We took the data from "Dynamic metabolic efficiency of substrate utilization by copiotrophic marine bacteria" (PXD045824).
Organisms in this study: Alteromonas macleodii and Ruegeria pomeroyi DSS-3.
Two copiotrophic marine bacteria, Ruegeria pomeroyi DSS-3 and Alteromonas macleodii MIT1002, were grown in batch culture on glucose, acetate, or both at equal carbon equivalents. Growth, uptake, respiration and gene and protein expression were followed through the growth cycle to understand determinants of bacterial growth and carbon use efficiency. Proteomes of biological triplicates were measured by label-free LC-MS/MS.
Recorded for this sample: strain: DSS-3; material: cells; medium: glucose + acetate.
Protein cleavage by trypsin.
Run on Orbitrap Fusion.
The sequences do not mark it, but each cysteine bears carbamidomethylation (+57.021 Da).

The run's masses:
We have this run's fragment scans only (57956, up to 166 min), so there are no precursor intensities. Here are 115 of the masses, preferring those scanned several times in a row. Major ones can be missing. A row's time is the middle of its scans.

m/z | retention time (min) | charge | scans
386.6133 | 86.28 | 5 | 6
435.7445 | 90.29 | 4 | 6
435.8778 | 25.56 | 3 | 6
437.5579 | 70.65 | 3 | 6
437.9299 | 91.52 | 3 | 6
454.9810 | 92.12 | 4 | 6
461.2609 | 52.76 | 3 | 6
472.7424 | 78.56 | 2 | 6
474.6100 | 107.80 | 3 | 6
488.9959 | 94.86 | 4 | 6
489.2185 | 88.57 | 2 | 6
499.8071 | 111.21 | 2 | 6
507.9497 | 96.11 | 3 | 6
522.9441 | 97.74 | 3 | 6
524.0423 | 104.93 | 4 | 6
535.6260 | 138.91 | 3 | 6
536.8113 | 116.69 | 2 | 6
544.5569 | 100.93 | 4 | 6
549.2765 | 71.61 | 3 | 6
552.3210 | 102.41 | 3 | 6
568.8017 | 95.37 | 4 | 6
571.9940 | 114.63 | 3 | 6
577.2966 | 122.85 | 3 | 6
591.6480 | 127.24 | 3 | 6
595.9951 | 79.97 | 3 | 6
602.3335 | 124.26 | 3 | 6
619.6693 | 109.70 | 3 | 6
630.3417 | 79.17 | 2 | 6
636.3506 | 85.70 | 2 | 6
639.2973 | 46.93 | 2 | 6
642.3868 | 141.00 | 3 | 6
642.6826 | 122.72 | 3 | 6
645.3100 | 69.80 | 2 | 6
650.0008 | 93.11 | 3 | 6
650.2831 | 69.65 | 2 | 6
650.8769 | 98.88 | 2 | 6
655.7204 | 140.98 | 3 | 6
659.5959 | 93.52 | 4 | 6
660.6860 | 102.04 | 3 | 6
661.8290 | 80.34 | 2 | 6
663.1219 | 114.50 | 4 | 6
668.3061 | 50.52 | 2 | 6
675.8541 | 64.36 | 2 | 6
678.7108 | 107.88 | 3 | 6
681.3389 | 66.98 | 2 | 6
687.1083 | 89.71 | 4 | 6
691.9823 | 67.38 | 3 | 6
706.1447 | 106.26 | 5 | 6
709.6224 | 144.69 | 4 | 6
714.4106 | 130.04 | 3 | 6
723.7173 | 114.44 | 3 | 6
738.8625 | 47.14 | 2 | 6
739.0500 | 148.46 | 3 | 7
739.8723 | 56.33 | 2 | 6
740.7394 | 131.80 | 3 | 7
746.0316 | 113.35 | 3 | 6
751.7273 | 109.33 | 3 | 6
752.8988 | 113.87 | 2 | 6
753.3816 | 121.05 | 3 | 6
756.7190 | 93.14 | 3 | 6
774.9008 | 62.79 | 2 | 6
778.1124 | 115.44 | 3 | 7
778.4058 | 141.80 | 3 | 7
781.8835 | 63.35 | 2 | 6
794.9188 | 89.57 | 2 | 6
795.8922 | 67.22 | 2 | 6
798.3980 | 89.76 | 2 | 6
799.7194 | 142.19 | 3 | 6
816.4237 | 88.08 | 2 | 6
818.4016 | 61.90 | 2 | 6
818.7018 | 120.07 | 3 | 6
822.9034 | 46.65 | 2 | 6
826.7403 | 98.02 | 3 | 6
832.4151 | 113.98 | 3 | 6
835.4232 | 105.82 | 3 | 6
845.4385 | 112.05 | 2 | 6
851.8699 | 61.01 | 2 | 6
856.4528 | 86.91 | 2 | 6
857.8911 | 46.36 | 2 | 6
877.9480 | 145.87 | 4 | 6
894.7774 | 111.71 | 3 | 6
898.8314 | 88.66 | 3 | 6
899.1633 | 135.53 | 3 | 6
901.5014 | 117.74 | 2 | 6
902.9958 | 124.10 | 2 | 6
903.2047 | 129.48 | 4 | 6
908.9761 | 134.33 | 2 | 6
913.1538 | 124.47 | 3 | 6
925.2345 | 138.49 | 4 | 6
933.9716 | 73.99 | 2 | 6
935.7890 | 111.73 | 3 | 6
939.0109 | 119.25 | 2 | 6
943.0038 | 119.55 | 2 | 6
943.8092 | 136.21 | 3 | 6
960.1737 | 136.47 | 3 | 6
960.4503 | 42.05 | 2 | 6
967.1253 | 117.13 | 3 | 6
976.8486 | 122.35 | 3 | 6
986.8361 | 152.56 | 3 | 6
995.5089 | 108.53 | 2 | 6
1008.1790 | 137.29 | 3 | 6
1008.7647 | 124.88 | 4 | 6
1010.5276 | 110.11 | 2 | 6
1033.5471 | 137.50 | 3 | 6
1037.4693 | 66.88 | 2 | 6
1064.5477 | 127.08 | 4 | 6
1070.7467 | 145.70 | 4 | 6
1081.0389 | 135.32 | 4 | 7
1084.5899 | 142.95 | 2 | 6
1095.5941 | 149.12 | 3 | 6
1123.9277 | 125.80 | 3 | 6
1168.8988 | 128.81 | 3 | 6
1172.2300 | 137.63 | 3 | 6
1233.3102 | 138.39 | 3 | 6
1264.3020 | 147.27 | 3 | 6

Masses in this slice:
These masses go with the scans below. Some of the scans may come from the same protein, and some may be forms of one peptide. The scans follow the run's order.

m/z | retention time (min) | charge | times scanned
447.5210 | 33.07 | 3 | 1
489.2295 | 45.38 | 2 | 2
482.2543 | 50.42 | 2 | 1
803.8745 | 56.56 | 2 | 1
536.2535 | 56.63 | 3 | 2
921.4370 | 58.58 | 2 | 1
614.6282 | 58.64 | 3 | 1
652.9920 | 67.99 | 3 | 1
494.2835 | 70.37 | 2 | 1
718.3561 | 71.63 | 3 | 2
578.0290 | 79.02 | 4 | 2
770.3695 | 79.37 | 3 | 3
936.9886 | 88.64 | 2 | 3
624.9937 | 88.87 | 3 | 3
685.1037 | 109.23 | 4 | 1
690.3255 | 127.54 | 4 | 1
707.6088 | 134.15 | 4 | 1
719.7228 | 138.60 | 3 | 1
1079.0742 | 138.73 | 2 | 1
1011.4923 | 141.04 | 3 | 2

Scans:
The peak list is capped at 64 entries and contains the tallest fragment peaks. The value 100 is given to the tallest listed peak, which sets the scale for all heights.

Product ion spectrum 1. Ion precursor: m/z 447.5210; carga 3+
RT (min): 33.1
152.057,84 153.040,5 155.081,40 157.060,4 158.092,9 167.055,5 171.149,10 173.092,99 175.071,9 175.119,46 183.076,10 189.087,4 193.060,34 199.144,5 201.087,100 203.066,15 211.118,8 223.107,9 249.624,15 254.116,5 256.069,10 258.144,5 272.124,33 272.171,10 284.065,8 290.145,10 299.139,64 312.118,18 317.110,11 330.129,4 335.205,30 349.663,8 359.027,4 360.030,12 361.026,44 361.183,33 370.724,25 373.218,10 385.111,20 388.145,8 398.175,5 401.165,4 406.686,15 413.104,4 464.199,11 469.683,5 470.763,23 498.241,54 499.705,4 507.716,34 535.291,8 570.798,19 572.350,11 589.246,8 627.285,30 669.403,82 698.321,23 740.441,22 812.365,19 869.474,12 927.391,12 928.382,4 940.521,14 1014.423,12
Peak annotations: y1 175.119, y2 290.145, y3 361.183, y4 498.241, y4++ 249.624, y5 627.285, y6 698.321, y6++ 349.663, y7 812.365, y7++ 406.686, y8 927.391, y8++ 464.199, y9 1014.423, y9++ 507.716, y10++ 589.246, y1-NH3 158.092, y7-NH3++ 398.175, a2 299.139, SDN internal 317.110, SDNA internal 388.145
Top candidate: YYSDNAEHADR, very strong, 99%
Source protein: Uncharacterized protein (SPO0915, Q5LUY7)

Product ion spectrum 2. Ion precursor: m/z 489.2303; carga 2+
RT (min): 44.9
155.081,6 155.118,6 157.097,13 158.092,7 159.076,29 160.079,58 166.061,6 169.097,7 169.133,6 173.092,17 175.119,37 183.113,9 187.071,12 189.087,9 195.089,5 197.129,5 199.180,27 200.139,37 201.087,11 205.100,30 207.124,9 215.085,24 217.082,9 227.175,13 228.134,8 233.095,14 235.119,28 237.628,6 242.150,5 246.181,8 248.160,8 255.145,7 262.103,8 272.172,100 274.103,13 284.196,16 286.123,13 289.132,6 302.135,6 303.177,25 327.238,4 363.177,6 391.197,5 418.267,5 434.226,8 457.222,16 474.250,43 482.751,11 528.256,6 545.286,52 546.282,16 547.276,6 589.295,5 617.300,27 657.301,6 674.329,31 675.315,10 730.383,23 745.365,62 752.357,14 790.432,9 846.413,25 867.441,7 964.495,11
Peak annotations: y1 175.119, y4 474.250, y4++ 237.628, y5 545.286, y6 674.329, y7 745.365, y8 846.413, b2 233.095, y1-NH3 158.092, y2-NH3 289.132, y4-NH3 457.222, y5-NH3 528.256, y6-NH3 657.301, b2-H2O 215.085, b3-H2O 286.123, a2 205.100, TAE internal 302.135
Top candidate: MTAEAPAMR, very strong, 99%
Source protein: Amidohydrolase 3 domain-containing protein (SPO1605, Q5LT09)
Another precursor seems to contribute: GVSEGAPHLAAGDGAR/3 at m/z 488.91, with b2 157.097, y3 303.177, y7 617.300, y8 730.383, y9 867.441, y10 964.495

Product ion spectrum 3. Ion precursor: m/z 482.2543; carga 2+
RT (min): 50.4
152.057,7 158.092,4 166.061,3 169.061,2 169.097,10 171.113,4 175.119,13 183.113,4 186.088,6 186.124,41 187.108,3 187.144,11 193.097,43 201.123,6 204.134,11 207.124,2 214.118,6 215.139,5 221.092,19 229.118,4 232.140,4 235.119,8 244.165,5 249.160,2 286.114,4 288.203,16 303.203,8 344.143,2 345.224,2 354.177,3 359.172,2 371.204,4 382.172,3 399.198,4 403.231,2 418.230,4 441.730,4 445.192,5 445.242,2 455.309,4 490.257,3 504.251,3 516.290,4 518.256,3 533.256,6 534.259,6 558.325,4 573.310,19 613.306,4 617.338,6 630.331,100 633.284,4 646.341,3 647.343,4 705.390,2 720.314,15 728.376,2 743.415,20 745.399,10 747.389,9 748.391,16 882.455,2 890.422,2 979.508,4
Peak annotations: y1 175.119, y2 232.140, y3 345.224, y5 516.290, y6 573.310, y7 630.331, y8 743.415, b2 221.092, y1-NH3 158.092, y7-NH3 613.306, a2 193.097, IG internal 171.113, GGGN internal 286.114
Top candidate: GYIGGGNIGR, very strong, 99%
Source protein: Sarcosine oxidase subunit beta (SPO1744, Q5LSM3)
Another precursor seems to contribute: NVTIDDVGK/2 at m/z 480.75, with y2 204.134, b2 214.118, y3 303.203, y4 418.230, y5 533.256, y6 646.341, y7 747.389

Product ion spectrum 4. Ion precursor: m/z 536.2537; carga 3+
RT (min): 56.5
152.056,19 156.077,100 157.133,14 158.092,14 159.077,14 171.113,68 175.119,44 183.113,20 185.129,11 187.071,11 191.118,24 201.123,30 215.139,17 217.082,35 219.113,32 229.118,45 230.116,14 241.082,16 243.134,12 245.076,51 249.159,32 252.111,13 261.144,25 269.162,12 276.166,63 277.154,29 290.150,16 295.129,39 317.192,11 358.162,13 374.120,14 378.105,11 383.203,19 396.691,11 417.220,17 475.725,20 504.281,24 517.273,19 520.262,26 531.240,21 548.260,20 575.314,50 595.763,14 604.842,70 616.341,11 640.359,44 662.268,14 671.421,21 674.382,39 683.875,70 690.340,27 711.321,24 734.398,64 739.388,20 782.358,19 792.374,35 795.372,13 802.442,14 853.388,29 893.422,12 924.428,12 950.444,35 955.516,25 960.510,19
Peak annotations: y1 156.077, y2 269.162, y3 383.203, y4 520.262, y7 792.374, y7++ 396.691, y8 893.422, y9 950.444, y9++ 475.725, b2 171.113, y10-H2O++ 531.240, y11-H2O++ 595.763, LDE internal 358.162, DEE internal 374.120
Top candidate: GILDEEGTGSQHNLH, very strong, 99%
Source protein: Sarcosine oxidase subunit beta (SPO1744, Q5LSM3)

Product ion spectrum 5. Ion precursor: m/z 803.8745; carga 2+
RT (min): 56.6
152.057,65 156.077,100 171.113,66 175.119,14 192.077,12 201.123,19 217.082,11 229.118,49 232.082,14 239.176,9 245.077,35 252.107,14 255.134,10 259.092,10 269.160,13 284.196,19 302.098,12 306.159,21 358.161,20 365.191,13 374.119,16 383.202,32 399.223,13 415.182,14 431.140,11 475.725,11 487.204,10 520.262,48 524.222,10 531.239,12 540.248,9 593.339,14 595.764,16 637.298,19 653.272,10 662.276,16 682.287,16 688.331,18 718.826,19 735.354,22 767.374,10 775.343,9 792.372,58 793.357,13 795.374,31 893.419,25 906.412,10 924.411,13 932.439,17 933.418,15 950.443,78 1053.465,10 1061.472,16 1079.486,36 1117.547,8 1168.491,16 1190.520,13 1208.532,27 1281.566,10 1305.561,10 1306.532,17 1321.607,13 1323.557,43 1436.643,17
The same neutral mass as scan 4, in a different charge state and at about the same time. The peaks in common include that scan's y1, y2, y3, y4, y7, y8, y9 and y9++.
Peak annotations: y1 156.077, y2 269.160, y3 383.202, y4 520.262, y6 735.354, y7 792.372, y8 893.419, y9 950.443, y9++ 475.725, y10 1079.486, y10++ 540.248, y11 1208.532, y12 1323.557, y12++ 662.276, y13 1436.643, y13++ 718.826, b2 171.113, b3 284.196, b4 399.223, y3-H2O 365.191, y7-NH3 775.343, y9-H2O 932.439, y9-NH3 933.418, y10-H2O 1061.472, y10-H2O++ 531.239, y11-H2O 1190.520, y11-H2O++ 595.764, y12-NH3 1306.532, y12-H2O++ 653.272, LD-CO internal 201.123, DE-CO internal 217.082, LD internal 229.118, DE internal 245.077, HN internal 252.107, EE internal 259.092, LDE internal 358.161, DEE internal 374.119, DEEG internal 431.140, LDEE internal 487.204
Top candidate: GILDEEGTGSQHNLH, very strong, 99%
Source protein: Sarcosine oxidase subunit beta (SPO1744, Q5LSM3)

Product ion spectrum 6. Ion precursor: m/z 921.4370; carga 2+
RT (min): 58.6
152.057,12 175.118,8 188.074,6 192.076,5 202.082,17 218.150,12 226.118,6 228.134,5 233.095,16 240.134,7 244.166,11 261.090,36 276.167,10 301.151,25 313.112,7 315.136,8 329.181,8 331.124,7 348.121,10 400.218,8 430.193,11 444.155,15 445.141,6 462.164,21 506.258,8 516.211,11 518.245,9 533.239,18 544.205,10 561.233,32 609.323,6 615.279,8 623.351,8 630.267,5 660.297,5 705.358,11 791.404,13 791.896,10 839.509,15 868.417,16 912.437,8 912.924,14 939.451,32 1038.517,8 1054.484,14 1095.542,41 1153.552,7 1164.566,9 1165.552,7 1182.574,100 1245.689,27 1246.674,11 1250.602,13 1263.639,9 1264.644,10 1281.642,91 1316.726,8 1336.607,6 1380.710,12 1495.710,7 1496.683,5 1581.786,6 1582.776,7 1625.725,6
Peak annotations: y1 175.118, y2 276.167, y4 506.258, y9++ 518.245, b2 228.134, b3 329.181, b12 1336.607, b12-NH3++ 660.297, prec-H2O++ 912.437, prec-NH3++ 912.924
Top candidate: NITLSYDGRNSDTETR, strong, 90%
Source protein: Uncharacterized protein (SPO0915, Q5LUY7)

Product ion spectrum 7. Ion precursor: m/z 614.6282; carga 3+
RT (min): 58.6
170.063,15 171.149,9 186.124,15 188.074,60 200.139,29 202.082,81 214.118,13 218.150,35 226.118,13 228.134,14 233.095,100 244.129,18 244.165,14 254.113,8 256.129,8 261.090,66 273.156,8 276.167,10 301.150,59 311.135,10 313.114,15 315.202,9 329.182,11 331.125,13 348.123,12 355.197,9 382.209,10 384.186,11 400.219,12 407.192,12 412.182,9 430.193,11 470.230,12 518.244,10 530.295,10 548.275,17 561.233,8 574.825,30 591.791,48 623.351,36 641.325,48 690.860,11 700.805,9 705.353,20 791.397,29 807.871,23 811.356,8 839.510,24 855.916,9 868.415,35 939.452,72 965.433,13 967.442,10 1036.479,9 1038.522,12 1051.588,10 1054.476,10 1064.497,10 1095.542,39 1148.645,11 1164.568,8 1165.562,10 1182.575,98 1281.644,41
The same neutral mass as scan 6, in a different charge state and at about the same time. The peaks in common include scan 6's b2, b3, y2 and y9++.
Peak annotations: y2 276.167, y9++ 518.244, y12++ 700.805, y14++ 807.871, b2 228.134, b3 329.182, a2 200.139
Top candidate: NITLSYDGRNSDTETR, strong, 90%
Source protein: Uncharacterized protein (SPO0915, Q5LUY7)

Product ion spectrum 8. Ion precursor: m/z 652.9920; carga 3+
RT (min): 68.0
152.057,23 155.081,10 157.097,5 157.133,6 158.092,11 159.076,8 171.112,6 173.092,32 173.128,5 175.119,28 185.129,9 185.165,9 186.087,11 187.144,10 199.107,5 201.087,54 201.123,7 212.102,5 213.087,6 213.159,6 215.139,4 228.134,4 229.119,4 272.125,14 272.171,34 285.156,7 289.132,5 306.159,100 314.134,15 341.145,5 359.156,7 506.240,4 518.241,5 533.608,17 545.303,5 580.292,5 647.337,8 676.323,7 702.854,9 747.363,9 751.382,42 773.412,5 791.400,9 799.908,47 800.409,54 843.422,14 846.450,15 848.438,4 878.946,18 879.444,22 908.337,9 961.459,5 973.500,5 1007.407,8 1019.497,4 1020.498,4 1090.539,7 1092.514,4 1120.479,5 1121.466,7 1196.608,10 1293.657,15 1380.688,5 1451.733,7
Peak annotations: y1 175.119, y2 306.159, y4 518.241, y10 1090.539, y13++ 702.854, y14++ 751.382, y15++ 799.908, y16++ 843.422, y17++ 878.946, b2 201.087, b3 272.125, b4 359.156, y1-NH3 158.092, y2-NH3 289.132, y15-NH3++ 791.400, b4-H2O 341.145, a2 173.092, AS internal 159.076, VA internal 171.112, TP internal 199.107, PD internal 213.087, VAG internal 228.134, TPD internal 314.134, y15++ isotope 800.409, y17++ isotope 879.444
Top candidate: AEASPPSARPFVAGTPDMR, very strong, 99%
Source protein: Transcriptional regulator, GntR family (SPO3185, Q5LNL8)

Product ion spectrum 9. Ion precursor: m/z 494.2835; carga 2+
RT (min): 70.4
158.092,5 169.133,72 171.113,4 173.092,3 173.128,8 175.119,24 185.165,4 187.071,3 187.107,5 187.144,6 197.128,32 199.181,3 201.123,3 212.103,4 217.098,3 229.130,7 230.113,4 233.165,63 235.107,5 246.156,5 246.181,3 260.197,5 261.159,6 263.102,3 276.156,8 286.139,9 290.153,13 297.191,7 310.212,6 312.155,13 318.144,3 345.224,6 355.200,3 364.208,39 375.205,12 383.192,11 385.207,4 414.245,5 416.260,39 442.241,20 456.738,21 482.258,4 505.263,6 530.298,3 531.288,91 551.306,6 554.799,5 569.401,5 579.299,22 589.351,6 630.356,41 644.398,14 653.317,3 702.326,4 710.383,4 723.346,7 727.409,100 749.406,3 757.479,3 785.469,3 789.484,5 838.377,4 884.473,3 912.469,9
Peak annotations: y1 175.119, y2 246.156, y3 345.224, y4 416.260, y5 531.288, y6 630.356, y7 727.409, y7++ 364.208, b2 261.159, y1-NH3 158.092, y2-NH3 229.130, y7-NH3 710.383, y7-H2O++ 355.200, a2 233.165, PV-CO internal 169.133, AV internal 171.113, DA internal 187.071, PV internal 197.128, VDA internal 286.139, IPV internal 310.212, PVD internal 312.155, PVDA internal 383.192, VDAV internal 385.207, PVDAV internal 482.258
Top candidate: FIPVDAVAR, very strong, 99%
Source protein: Uncharacterized protein (SPO0915, Q5LUY7)

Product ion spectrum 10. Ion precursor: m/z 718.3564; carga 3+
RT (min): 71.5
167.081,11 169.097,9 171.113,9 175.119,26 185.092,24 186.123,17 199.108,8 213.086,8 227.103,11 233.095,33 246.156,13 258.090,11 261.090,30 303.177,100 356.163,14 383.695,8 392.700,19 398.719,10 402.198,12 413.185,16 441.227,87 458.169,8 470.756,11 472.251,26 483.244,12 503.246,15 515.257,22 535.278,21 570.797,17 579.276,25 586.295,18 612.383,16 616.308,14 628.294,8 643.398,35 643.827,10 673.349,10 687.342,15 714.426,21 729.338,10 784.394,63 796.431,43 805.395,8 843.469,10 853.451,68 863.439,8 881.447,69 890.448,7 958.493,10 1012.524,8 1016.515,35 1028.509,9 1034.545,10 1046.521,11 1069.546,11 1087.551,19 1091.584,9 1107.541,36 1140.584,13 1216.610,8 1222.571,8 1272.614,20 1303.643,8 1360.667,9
Peak annotations: y1 175.119, y2 303.177, y4 515.257, y5 616.308, y6 687.342, y7 784.394, y7++ 392.700, y8 881.447, y8++ 441.227, y10 1107.541, y11 1222.571, y15++ 805.395, y17++ 890.448, b2 261.090, b10 1046.521, b12 1272.614, y7-H2O++ 383.695, y8-H2O 863.439, b3-H2O 356.163, b4-H2O 413.185, b10-H2O 1028.509, b12-NH3++ 628.294, a2 233.095, PA internal 169.097, LG internal 171.113, DP-CO internal 185.092, GK internal 186.123, TP internal 199.108, DP internal 213.086, PE internal 227.103, TGKD internal 402.198, PPATPD internal 579.276
Top candidate: EMLGLTTGKDPEPPATPDQR, very strong, 99%
Source protein: Amidohydrolase 3 domain-containing protein (SPO1605, Q5LT09)

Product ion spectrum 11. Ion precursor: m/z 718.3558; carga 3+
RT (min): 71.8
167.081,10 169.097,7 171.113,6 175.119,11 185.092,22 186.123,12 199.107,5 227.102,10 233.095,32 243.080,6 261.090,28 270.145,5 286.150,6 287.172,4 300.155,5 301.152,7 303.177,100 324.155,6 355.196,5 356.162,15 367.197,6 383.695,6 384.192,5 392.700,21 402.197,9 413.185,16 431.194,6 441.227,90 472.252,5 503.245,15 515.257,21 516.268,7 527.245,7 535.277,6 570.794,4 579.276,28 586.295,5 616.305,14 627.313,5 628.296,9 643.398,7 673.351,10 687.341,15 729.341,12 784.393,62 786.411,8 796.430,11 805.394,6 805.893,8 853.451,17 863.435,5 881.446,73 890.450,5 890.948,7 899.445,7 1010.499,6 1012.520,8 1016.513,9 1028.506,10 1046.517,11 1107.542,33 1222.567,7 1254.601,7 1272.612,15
Same precursor as scan 10 and at about the same time. Recurring here: scan 10's y7, y7++, y8, y8++, y10, y11, y15++ and y17++.
Peak annotations: y1 175.119, y2 303.177, y4 515.257, y5 616.305, y6 687.341, y7 784.393, y7++ 392.700, y8 881.446, y8++ 441.227, y10 1107.542, y11 1222.567, y15++ 805.394, y17++ 890.450, b2 261.090, b4 431.194, b10 1046.517, b12 1272.612, y2-NH3 286.150, y7-H2O++ 383.695, y7-NH3++ 384.192, y8-H2O 863.435, b2-H2O 243.080, b3-H2O 356.162, b4-H2O 413.185, b6-H2O 627.313, b10-H2O 1028.506, b12-H2O 1254.601, b12-NH3++ 628.296, a2 233.095, PA internal 169.097, LG internal 171.113, GK internal 186.123, TP internal 199.107, PE internal 227.102, PAT internal 270.145, TGK internal 287.172, GKD internal 301.152, PEP internal 324.155, PPAT internal 367.197, TGKD internal 402.197, PPATPD internal 579.276, y15++ isotope 805.893, y17++ isotope 890.948
Top candidate: EMLGLTTGKDPEPPATPDQR, very strong, 99%
Source protein: Amidohydrolase 3 domain-containing protein (SPO1605, Q5LT09)

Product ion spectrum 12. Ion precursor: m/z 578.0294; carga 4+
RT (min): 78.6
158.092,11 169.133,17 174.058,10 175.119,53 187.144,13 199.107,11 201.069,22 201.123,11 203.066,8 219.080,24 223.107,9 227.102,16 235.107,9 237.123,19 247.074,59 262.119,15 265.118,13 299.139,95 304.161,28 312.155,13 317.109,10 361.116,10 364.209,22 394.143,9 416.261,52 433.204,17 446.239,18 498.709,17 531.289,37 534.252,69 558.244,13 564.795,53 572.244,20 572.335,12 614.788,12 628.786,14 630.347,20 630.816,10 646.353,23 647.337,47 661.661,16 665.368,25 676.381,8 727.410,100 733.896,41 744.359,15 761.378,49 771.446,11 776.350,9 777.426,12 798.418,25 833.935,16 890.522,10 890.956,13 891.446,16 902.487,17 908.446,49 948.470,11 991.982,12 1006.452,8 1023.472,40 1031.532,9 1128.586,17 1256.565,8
Relative to scan 1, the neutral mass is about 968.55 Da heavier. The peaks in common include scan 1's y1. Shifted by that mass, divided by the ion's charge: that scan's y4++ to 733.896 (y13++ here), y6++ to 833.935 (y15++ here), y7++ to 890.956 (y16++ here), y8++ to 948.470 (y17++ here), y9++ to 991.982 (y18++ here).
Peak annotations: y1 175.119, y4 416.261, y5 531.289, y7 727.410, y7++ 364.209, y10++ 572.335, y12++ 665.368, y13++ 733.896, y14++ 798.418, y15++ 833.935, y16++ 890.956, y17++ 948.470, y18++ 991.982, y18+++ 661.661, y1-NH3 158.092, b18-H2O++ 1023.472, a2 299.139, SD internal 203.066, PVD internal 312.155, SDN internal 317.109
Top candidate: YYSDNAEHADRFIPVDAVAR, very strong, 99%
Source protein: Uncharacterized protein (SPO0915, Q5LUY7)
Another precursor seems to contribute: MDFNLTEER/2 at m/z 577.76, with b2 247.074, y2 304.161, b3 394.143, y3 433.204, y4 534.252, y5 647.337, y6 761.378, y7 908.446

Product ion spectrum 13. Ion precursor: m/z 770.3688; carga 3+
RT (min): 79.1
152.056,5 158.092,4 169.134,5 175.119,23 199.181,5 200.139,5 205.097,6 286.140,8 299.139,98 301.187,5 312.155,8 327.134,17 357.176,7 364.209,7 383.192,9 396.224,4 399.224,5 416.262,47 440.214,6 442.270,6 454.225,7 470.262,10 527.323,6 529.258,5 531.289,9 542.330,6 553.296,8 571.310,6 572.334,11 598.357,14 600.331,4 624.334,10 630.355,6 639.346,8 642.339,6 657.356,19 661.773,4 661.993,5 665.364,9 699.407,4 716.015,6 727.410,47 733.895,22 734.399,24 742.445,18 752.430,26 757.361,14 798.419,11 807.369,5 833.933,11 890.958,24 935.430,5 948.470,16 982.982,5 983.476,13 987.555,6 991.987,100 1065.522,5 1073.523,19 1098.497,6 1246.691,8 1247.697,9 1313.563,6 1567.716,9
The same neutral mass as scan 12, at another charge and at about the same time. Recurring here: scan 12's y10++, y12++, y13++, y14++, y15++, y16++, y17++ and y18++.
Peak annotations: y1 175.119, y4 416.262, y5 531.289, y6 630.355, y7 727.410, y7++ 364.209, y9 987.555, y10++ 572.334, y12++ 665.364, y13++ 733.895, y14++ 798.419, y15++ 833.933, y16++ 890.958, y17++ 948.470, y18++ 991.987, y19++ 1073.523, y19+++ 716.015, b2 327.134, b11++ 661.773, y1-NH3 158.092, y18-H2O++ 982.982, y18-NH3++ 983.476, a2 299.139, VDA internal 286.140, PVD internal 312.155, DAVA internal 357.176, PVDA internal 383.192, PVDAVA internal 553.296, y13++ isotope 734.399
Top candidate: YYSDNAEHADRFIPVDAVAR, very strong, 99%
Source protein: Uncharacterized protein (SPO0915, Q5LUY7)

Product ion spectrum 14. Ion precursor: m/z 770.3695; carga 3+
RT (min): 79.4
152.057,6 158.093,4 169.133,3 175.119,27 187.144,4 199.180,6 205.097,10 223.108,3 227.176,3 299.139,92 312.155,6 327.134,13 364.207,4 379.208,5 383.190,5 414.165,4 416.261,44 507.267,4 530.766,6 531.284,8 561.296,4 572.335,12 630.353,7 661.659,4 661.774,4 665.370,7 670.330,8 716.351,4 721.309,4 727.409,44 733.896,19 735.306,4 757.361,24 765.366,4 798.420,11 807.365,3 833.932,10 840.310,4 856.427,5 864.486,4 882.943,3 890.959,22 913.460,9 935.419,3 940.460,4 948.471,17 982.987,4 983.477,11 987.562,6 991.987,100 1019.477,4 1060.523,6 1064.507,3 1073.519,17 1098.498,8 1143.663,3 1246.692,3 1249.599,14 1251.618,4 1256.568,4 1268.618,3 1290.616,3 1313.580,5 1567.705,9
Same neutral mass as scan 12, at another charge. Shared peaks include scan 12's y12++, y13++, y14++, y15++, y16++, y17++, y18++ and y18+++.
Peak annotations: y1 175.119, y4 416.261, y5 531.284, y6 630.353, y7 727.409, y7++ 364.207, y9 987.562, y10 1143.663, y10++ 572.335, y12++ 665.370, y13++ 733.896, y14++ 798.420, y15++ 833.932, y16++ 890.959, y17++ 948.471, y18++ 991.987, y18+++ 661.659, y19++ 1073.519, b2 327.134, b3 414.165, b11++ 661.774, b12++ 735.306, y1-NH3 158.093, y18-H2O++ 982.987, y18-NH3++ 983.477, y19-H2O++ 1064.507, a2 299.139, PVD internal 312.155, PVDA internal 383.190
Top candidate: YYSDNAEHADRFIPVDAVAR, very strong, 99%
Source protein: Uncharacterized protein (SPO0915, Q5LUY7)

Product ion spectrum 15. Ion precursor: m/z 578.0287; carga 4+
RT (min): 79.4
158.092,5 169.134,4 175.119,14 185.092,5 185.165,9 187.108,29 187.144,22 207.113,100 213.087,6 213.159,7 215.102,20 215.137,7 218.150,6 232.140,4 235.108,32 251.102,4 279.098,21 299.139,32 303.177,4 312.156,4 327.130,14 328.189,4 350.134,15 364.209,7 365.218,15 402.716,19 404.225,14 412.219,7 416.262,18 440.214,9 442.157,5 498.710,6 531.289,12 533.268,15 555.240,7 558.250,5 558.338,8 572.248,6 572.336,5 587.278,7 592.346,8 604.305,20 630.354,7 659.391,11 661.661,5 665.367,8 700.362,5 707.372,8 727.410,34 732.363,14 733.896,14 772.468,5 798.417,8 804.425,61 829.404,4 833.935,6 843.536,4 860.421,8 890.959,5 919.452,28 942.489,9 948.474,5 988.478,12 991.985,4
Same neutral mass as scan 14, in a different charge state and at about the same time. Shared peaks include scan 14's y12++, y13++, y14++, y15++, y16++, y17++, y18++ and y18+++.
Peak annotations: y1 175.119, y4 416.262, y5 531.289, y6 630.354, y7 727.410, y7++ 364.209, y10++ 572.336, y12++ 665.367, y13++ 733.896, y14++ 798.417, y15++ 833.935, y16++ 890.959, y17++ 948.474, y18++ 991.985, y18+++ 661.661, b2 327.130, y1-NH3 158.092, a2 299.139, PVD internal 312.156
Top candidate: YYSDNAEHADRFIPVDAVAR, very strong, 99%
Source protein: Uncharacterized protein (SPO0915, Q5LUY7)

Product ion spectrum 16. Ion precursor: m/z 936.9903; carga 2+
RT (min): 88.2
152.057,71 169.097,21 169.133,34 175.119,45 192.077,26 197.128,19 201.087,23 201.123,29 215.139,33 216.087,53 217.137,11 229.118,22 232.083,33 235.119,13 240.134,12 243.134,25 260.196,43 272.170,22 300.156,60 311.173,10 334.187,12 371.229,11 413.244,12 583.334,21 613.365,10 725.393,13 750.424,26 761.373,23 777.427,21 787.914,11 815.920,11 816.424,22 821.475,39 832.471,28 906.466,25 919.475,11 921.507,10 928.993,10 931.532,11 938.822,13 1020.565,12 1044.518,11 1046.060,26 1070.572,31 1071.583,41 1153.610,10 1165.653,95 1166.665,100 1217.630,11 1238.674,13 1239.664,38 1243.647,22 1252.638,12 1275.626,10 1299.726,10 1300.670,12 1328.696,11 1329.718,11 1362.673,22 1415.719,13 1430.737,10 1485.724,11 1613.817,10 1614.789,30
Peak annotations: y2 260.196, y8 832.471, y9 931.532, y11 1165.653, y11++ 583.334, y12 1328.696, y16++ 815.920, b2 243.134, b3 300.156, y3-H2O 371.229, y16-NH3 1613.817, a2 215.139, PHV internal 334.187, y11 isotope 1166.665
Top candidate: LEGASSYPHVTSALAELK, strong, 90%
Source protein: Uncharacterized protein (SPO0915, Q5LUY7)

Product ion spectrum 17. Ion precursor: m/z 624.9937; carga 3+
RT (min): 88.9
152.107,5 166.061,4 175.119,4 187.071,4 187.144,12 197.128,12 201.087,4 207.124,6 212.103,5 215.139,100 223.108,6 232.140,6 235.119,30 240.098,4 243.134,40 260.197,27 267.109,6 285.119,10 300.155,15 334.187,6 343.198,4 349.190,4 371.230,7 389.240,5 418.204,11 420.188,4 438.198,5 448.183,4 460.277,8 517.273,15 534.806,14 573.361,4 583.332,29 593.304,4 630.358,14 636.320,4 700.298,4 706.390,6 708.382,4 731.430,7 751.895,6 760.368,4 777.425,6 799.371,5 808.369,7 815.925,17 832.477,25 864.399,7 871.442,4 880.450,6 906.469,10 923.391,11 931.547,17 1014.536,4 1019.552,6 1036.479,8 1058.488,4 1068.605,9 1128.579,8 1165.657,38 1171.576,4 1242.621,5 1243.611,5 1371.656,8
Same neutral mass as scan 16, in a different charge state. Recurring here: that scan's b2, b3, y2, y8, y9, y11, y11++ and y16++.
Peak annotations: y2 260.197, y3 389.240, y4 460.277, y5 573.361, y7 731.430, y8 832.477, y9 931.547, y10 1068.605, y10++ 534.806, y11 1165.657, y11++ 583.332, y13++ 708.382, y14++ 751.895, y16++ 815.925, y17++ 880.450, b2 243.134, b3 300.155, y3-H2O 371.230, y17-H2O++ 871.442, a2 215.139, EG internal 187.071, AE internal 201.087, PH-CO internal 207.124, PH internal 235.119, PHV internal 334.187, SALA internal 343.198, PHVTSA internal 593.304
Top candidate: LEGASSYPHVTSALAELK, very strong, 99%
Source protein: Uncharacterized protein (SPO0915, Q5LUY7)
Another precursor seems to contribute: FTNVRVPAENILVGEGR/3 at m/z 624.34, with y1 175.119, y2 232.140, y4 418.204, y5 517.273, y6 630.358, b9 1014.536, b10 1128.579

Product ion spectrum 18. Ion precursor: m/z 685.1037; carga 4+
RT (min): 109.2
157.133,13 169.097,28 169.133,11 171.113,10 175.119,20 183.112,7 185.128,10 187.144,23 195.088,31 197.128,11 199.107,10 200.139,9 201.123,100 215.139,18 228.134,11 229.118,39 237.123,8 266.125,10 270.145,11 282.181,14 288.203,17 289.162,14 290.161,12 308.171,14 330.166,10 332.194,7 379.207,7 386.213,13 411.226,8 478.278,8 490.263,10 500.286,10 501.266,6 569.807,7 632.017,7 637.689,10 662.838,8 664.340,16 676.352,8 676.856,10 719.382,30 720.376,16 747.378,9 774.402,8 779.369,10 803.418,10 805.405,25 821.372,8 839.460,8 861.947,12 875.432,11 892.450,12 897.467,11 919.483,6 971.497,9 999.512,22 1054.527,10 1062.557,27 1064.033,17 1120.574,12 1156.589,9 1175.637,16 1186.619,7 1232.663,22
Peak annotations: y3 332.194, y5 490.263, y11++ 569.807, y13++ 662.838, y14++ 719.382, y16++ 805.405, y17++ 861.947, y18++ 897.467, y20++ 999.512, y21++ 1064.033, y22++ 1120.574, y24+++ 803.418, b2 229.118, b3 330.166, y5-NH3++ 237.123, a2 201.123, HAG internal 266.125, TPA internal 270.145, PAL internal 282.181, PALE internal 411.226
Top candidate: DITPALEGFALGDLADRHAGNLSAGQK, very strong, 99%
Source protein: Cytochrome c biogenesis ATP-binding export protein CcmA (ccmA, Q5LR15)

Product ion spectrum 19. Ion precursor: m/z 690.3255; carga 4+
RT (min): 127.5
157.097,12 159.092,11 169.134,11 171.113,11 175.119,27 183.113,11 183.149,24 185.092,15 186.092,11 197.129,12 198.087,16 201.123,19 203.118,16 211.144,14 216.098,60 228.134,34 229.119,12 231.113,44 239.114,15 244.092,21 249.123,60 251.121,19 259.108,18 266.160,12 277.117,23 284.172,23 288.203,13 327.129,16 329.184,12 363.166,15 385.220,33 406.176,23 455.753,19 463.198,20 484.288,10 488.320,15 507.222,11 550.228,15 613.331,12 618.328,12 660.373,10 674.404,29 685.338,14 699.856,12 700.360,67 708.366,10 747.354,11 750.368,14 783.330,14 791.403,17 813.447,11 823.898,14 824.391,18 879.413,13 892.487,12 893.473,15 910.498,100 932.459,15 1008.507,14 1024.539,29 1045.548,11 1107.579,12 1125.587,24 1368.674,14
Peak annotations: no ion series assigned
Top candidate: no peptide assigned
A peptide near this m/z would explain some peaks: EFFGSSQLSQFMDQTNPLSEVTHK/4 at m/z 690.08, with b2 277.117, y2 284.172, y3 385.220, y4 484.288, y5 613.331, y6 700.360, b7 783.330, y7 813.447, y8 910.498, y9 1024.539, y10 1125.587, y12 1368.674

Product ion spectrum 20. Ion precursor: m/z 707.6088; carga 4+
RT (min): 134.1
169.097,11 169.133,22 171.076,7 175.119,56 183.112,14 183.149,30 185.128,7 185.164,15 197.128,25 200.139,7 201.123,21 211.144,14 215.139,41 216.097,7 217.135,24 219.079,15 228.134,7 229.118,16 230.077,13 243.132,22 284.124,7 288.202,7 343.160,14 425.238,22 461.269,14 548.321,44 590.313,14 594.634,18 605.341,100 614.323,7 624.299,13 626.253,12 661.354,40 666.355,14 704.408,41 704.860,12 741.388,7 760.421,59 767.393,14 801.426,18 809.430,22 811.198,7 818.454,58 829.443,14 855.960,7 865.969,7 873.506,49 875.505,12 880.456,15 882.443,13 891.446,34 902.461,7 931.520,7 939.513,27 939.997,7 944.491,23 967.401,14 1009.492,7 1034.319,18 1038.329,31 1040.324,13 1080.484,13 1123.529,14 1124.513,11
Peak annotations: no ion series assigned
Top candidate: none found

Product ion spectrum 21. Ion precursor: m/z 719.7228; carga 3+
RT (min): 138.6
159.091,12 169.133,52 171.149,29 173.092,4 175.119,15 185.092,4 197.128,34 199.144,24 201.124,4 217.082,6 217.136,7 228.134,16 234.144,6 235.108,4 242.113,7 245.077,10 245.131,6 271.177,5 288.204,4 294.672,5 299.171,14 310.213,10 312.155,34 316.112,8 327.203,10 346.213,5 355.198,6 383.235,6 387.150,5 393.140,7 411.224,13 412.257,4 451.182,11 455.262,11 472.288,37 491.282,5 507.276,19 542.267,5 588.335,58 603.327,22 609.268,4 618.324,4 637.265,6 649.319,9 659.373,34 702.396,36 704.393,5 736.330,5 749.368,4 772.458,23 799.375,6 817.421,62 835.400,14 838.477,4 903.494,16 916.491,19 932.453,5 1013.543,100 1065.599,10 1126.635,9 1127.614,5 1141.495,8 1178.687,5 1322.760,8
Peak annotations: y1 175.119, y2 288.204, y4 472.288, y5 603.327, y6 702.396, y7 817.421, y8 916.491, y9 1013.543, y9++ 507.276, y10 1126.635, y12 1322.760, b2 199.144, b3 346.213, b6 649.319, b7 835.400, b8 932.453, y2-NH3 271.177, y4-NH3 455.262, y4-NH3++ 228.134, a2 171.149, PV-CO internal 169.133, PS internal 185.092, PV internal 197.128, SL internal 201.124, TD internal 217.082, FS internal 235.108, PVI internal 310.213, PVD internal 312.155, PVDV internal 411.224, FSTD internal 451.182, PVDVM internal 542.267, Imm-W 159.091
Top candidate: VVFSTDWPVIPVDVMPSLR, weak, 45%; VVFSTDWPVIPVDVMPSIR, weak, 45%
Mass alone cannot separate the I and L versions.
Source protein: Amidohydrolase 3 domain-containing protein (SPO1605, Q5LT09)

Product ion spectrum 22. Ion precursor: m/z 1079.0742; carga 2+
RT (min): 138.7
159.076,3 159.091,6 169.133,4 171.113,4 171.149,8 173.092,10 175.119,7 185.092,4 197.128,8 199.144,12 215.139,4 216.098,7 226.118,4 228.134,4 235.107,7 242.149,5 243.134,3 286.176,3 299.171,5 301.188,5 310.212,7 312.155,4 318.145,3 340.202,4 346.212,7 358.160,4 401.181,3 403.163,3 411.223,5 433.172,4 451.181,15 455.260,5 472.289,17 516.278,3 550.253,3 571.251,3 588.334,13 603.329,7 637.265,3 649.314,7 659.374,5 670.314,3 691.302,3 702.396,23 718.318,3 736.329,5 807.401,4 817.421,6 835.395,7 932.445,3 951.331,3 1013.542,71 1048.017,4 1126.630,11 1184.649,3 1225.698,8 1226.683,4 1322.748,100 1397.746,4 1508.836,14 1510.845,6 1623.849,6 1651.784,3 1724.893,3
Peak annotations: y1 175.119, y4 472.289, y5 603.329, y6 702.396, y7 817.421, y9 1013.542, y10 1126.630, y11 1225.698, y12 1322.748, y13 1508.836, y14 1623.849, y15 1724.893, b2 199.144, b3 346.212, b6 649.314, b7 835.395, b8 932.445, y4-NH3 455.260, b5-H2O 516.278, a2 171.149, a7 807.401, PV-CO internal 169.133, PS internal 185.092, PV internal 197.128, FS internal 235.107, PVI internal 310.212, PVD internal 312.155, TDW internal 403.163, PVDV internal 411.223, FSTD internal 451.181, Imm-W 159.091
Top candidate: VVFSTDWPVIPVDVMPSLR, weak, 50%; VVFSTDWPVIPVDVMPSIR, weak, 50%
Mass alone cannot separate the I and L versions.
Source protein: Amidohydrolase 3 domain-containing protein (SPO1605, Q5LT09)

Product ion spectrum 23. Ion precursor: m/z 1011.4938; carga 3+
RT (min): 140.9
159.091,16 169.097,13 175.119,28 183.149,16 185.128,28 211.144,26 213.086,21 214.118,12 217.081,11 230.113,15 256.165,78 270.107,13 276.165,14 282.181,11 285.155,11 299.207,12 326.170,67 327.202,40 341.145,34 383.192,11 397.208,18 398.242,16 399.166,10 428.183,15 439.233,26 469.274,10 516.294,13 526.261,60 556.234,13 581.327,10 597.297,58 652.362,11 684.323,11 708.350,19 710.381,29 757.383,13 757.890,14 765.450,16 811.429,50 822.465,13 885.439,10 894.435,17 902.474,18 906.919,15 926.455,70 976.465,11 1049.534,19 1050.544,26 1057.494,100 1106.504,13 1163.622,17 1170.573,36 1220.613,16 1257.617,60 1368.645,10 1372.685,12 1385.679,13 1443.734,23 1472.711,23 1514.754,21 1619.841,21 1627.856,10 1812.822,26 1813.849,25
Peak annotations: y1 175.119, y2 276.165, y3 439.233, y4 526.261, y5 597.297, y6 710.381, y7 811.429, y8 926.455, y9 1057.494, y10 1170.573, y11 1257.617, y12 1385.679, y13 1472.711, y16 1812.822, y16++ 906.919, b3 256.165, b4 327.202, b7 652.362, b8 765.450, b9 822.465, b12 1220.613, y7-H2O++ 397.208, y12-NH3 1368.645, y12-H2O++ 684.323, a4 299.207, AP internal 169.097, PL-CO internal 183.149, AI internal 185.128, PL internal 211.144, PD internal 213.086, DT internal 217.081, GPD internal 270.107, IAP internal 282.181, PLD internal 326.170, PDQ internal 341.145, DLGP internal 383.192, PDW internal 399.166, PDQSQ internal 556.234, Imm-W 159.091
Top candidate: AAIAPLDLGPDWPDQSQSLMDTLASYTR, very strong, 99%
Source protein: Amidohydrolase 3 domain-containing protein (SPO1605, Q5LT09)

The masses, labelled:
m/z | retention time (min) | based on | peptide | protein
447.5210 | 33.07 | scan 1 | YYSDNAEHADR | Uncharacterized protein (Q5LUY7)
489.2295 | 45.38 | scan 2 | MTAEAPAMR | Amidohydrolase 3 domain-containing protein (Q5LT09)
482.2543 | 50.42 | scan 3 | GYIGGGNIGR | Sarcosine oxidase subunit beta (Q5LSM3)
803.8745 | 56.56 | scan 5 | GILDEEGTGSQHNLH | Sarcosine oxidase subunit beta (Q5LSM3)
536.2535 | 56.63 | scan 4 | GILDEEGTGSQHNLH | Sarcosine oxidase subunit beta (Q5LSM3)
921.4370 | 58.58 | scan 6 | NITLSYDGRNSDTETR | Uncharacterized protein (Q5LUY7)
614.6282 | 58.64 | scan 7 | NITLSYDGRNSDTETR | Uncharacterized protein (Q5LUY7)
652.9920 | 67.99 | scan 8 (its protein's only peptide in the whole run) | AEASPPSARPFVAGTPDMR | Transcriptional regulator, GntR family (Q5LNL8) (rests on one peptide)
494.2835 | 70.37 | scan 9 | FIPVDAVAR | Uncharacterized protein (Q5LUY7)
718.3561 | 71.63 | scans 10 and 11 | EMLGLTTGKDPEPPATPDQR | Amidohydrolase 3 domain-containing protein (Q5LT09)
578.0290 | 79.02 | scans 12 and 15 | YYSDNAEHADRFIPVDAVAR | Uncharacterized protein (Q5LUY7)
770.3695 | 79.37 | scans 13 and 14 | YYSDNAEHADRFIPVDAVAR | Uncharacterized protein (Q5LUY7)
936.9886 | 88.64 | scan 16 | LEGASSYPHVTSALAELK | Uncharacterized protein (Q5LUY7)
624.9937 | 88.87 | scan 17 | LEGASSYPHVTSALAELK | Uncharacterized protein (Q5LUY7)
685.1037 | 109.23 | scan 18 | DITPALEGFALGDLADRHAGNLSAGQK | ccmA
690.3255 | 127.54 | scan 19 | no label | -
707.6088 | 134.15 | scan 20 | no label | -
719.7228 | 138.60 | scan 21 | VVFSTDWPVIPVDVMPSLR (I or L uncertain) | Amidohydrolase 3 domain-containing protein (Q5LT09)
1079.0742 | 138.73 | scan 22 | VVFSTDWPVIPVDVMPSLR (I or L uncertain) | Amidohydrolase 3 domain-containing protein (Q5LT09)
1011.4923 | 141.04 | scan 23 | AAIAPLDLGPDWPDQSQSLMDTLASYTR | Amidohydrolase 3 domain-containing protein (Q5LT09)

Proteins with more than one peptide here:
- Scans 1, 6, 7, 9, 12, 13, 14, 15, 16 and 17: 5 peptides of Uncharacterized protein (SPO0915, Q5LUY7). These scans cover residues 70-123 of its 186 residues.
- Scans 2, 10, 11, 21, 22 and 23: 4 peptides of Amidohydrolase 3 domain-containing protein (SPO1605, Q5LT09). These scans cover residues 203-222, 285-293 and 456-502 of its 560 residues.
- Scans 3, 4 and 5: 2 peptides of Sarcosine oxidase subunit beta (SPO1744, Q5LSM3). These scans cover residues 65-74 and 403-417 of its 417 residues.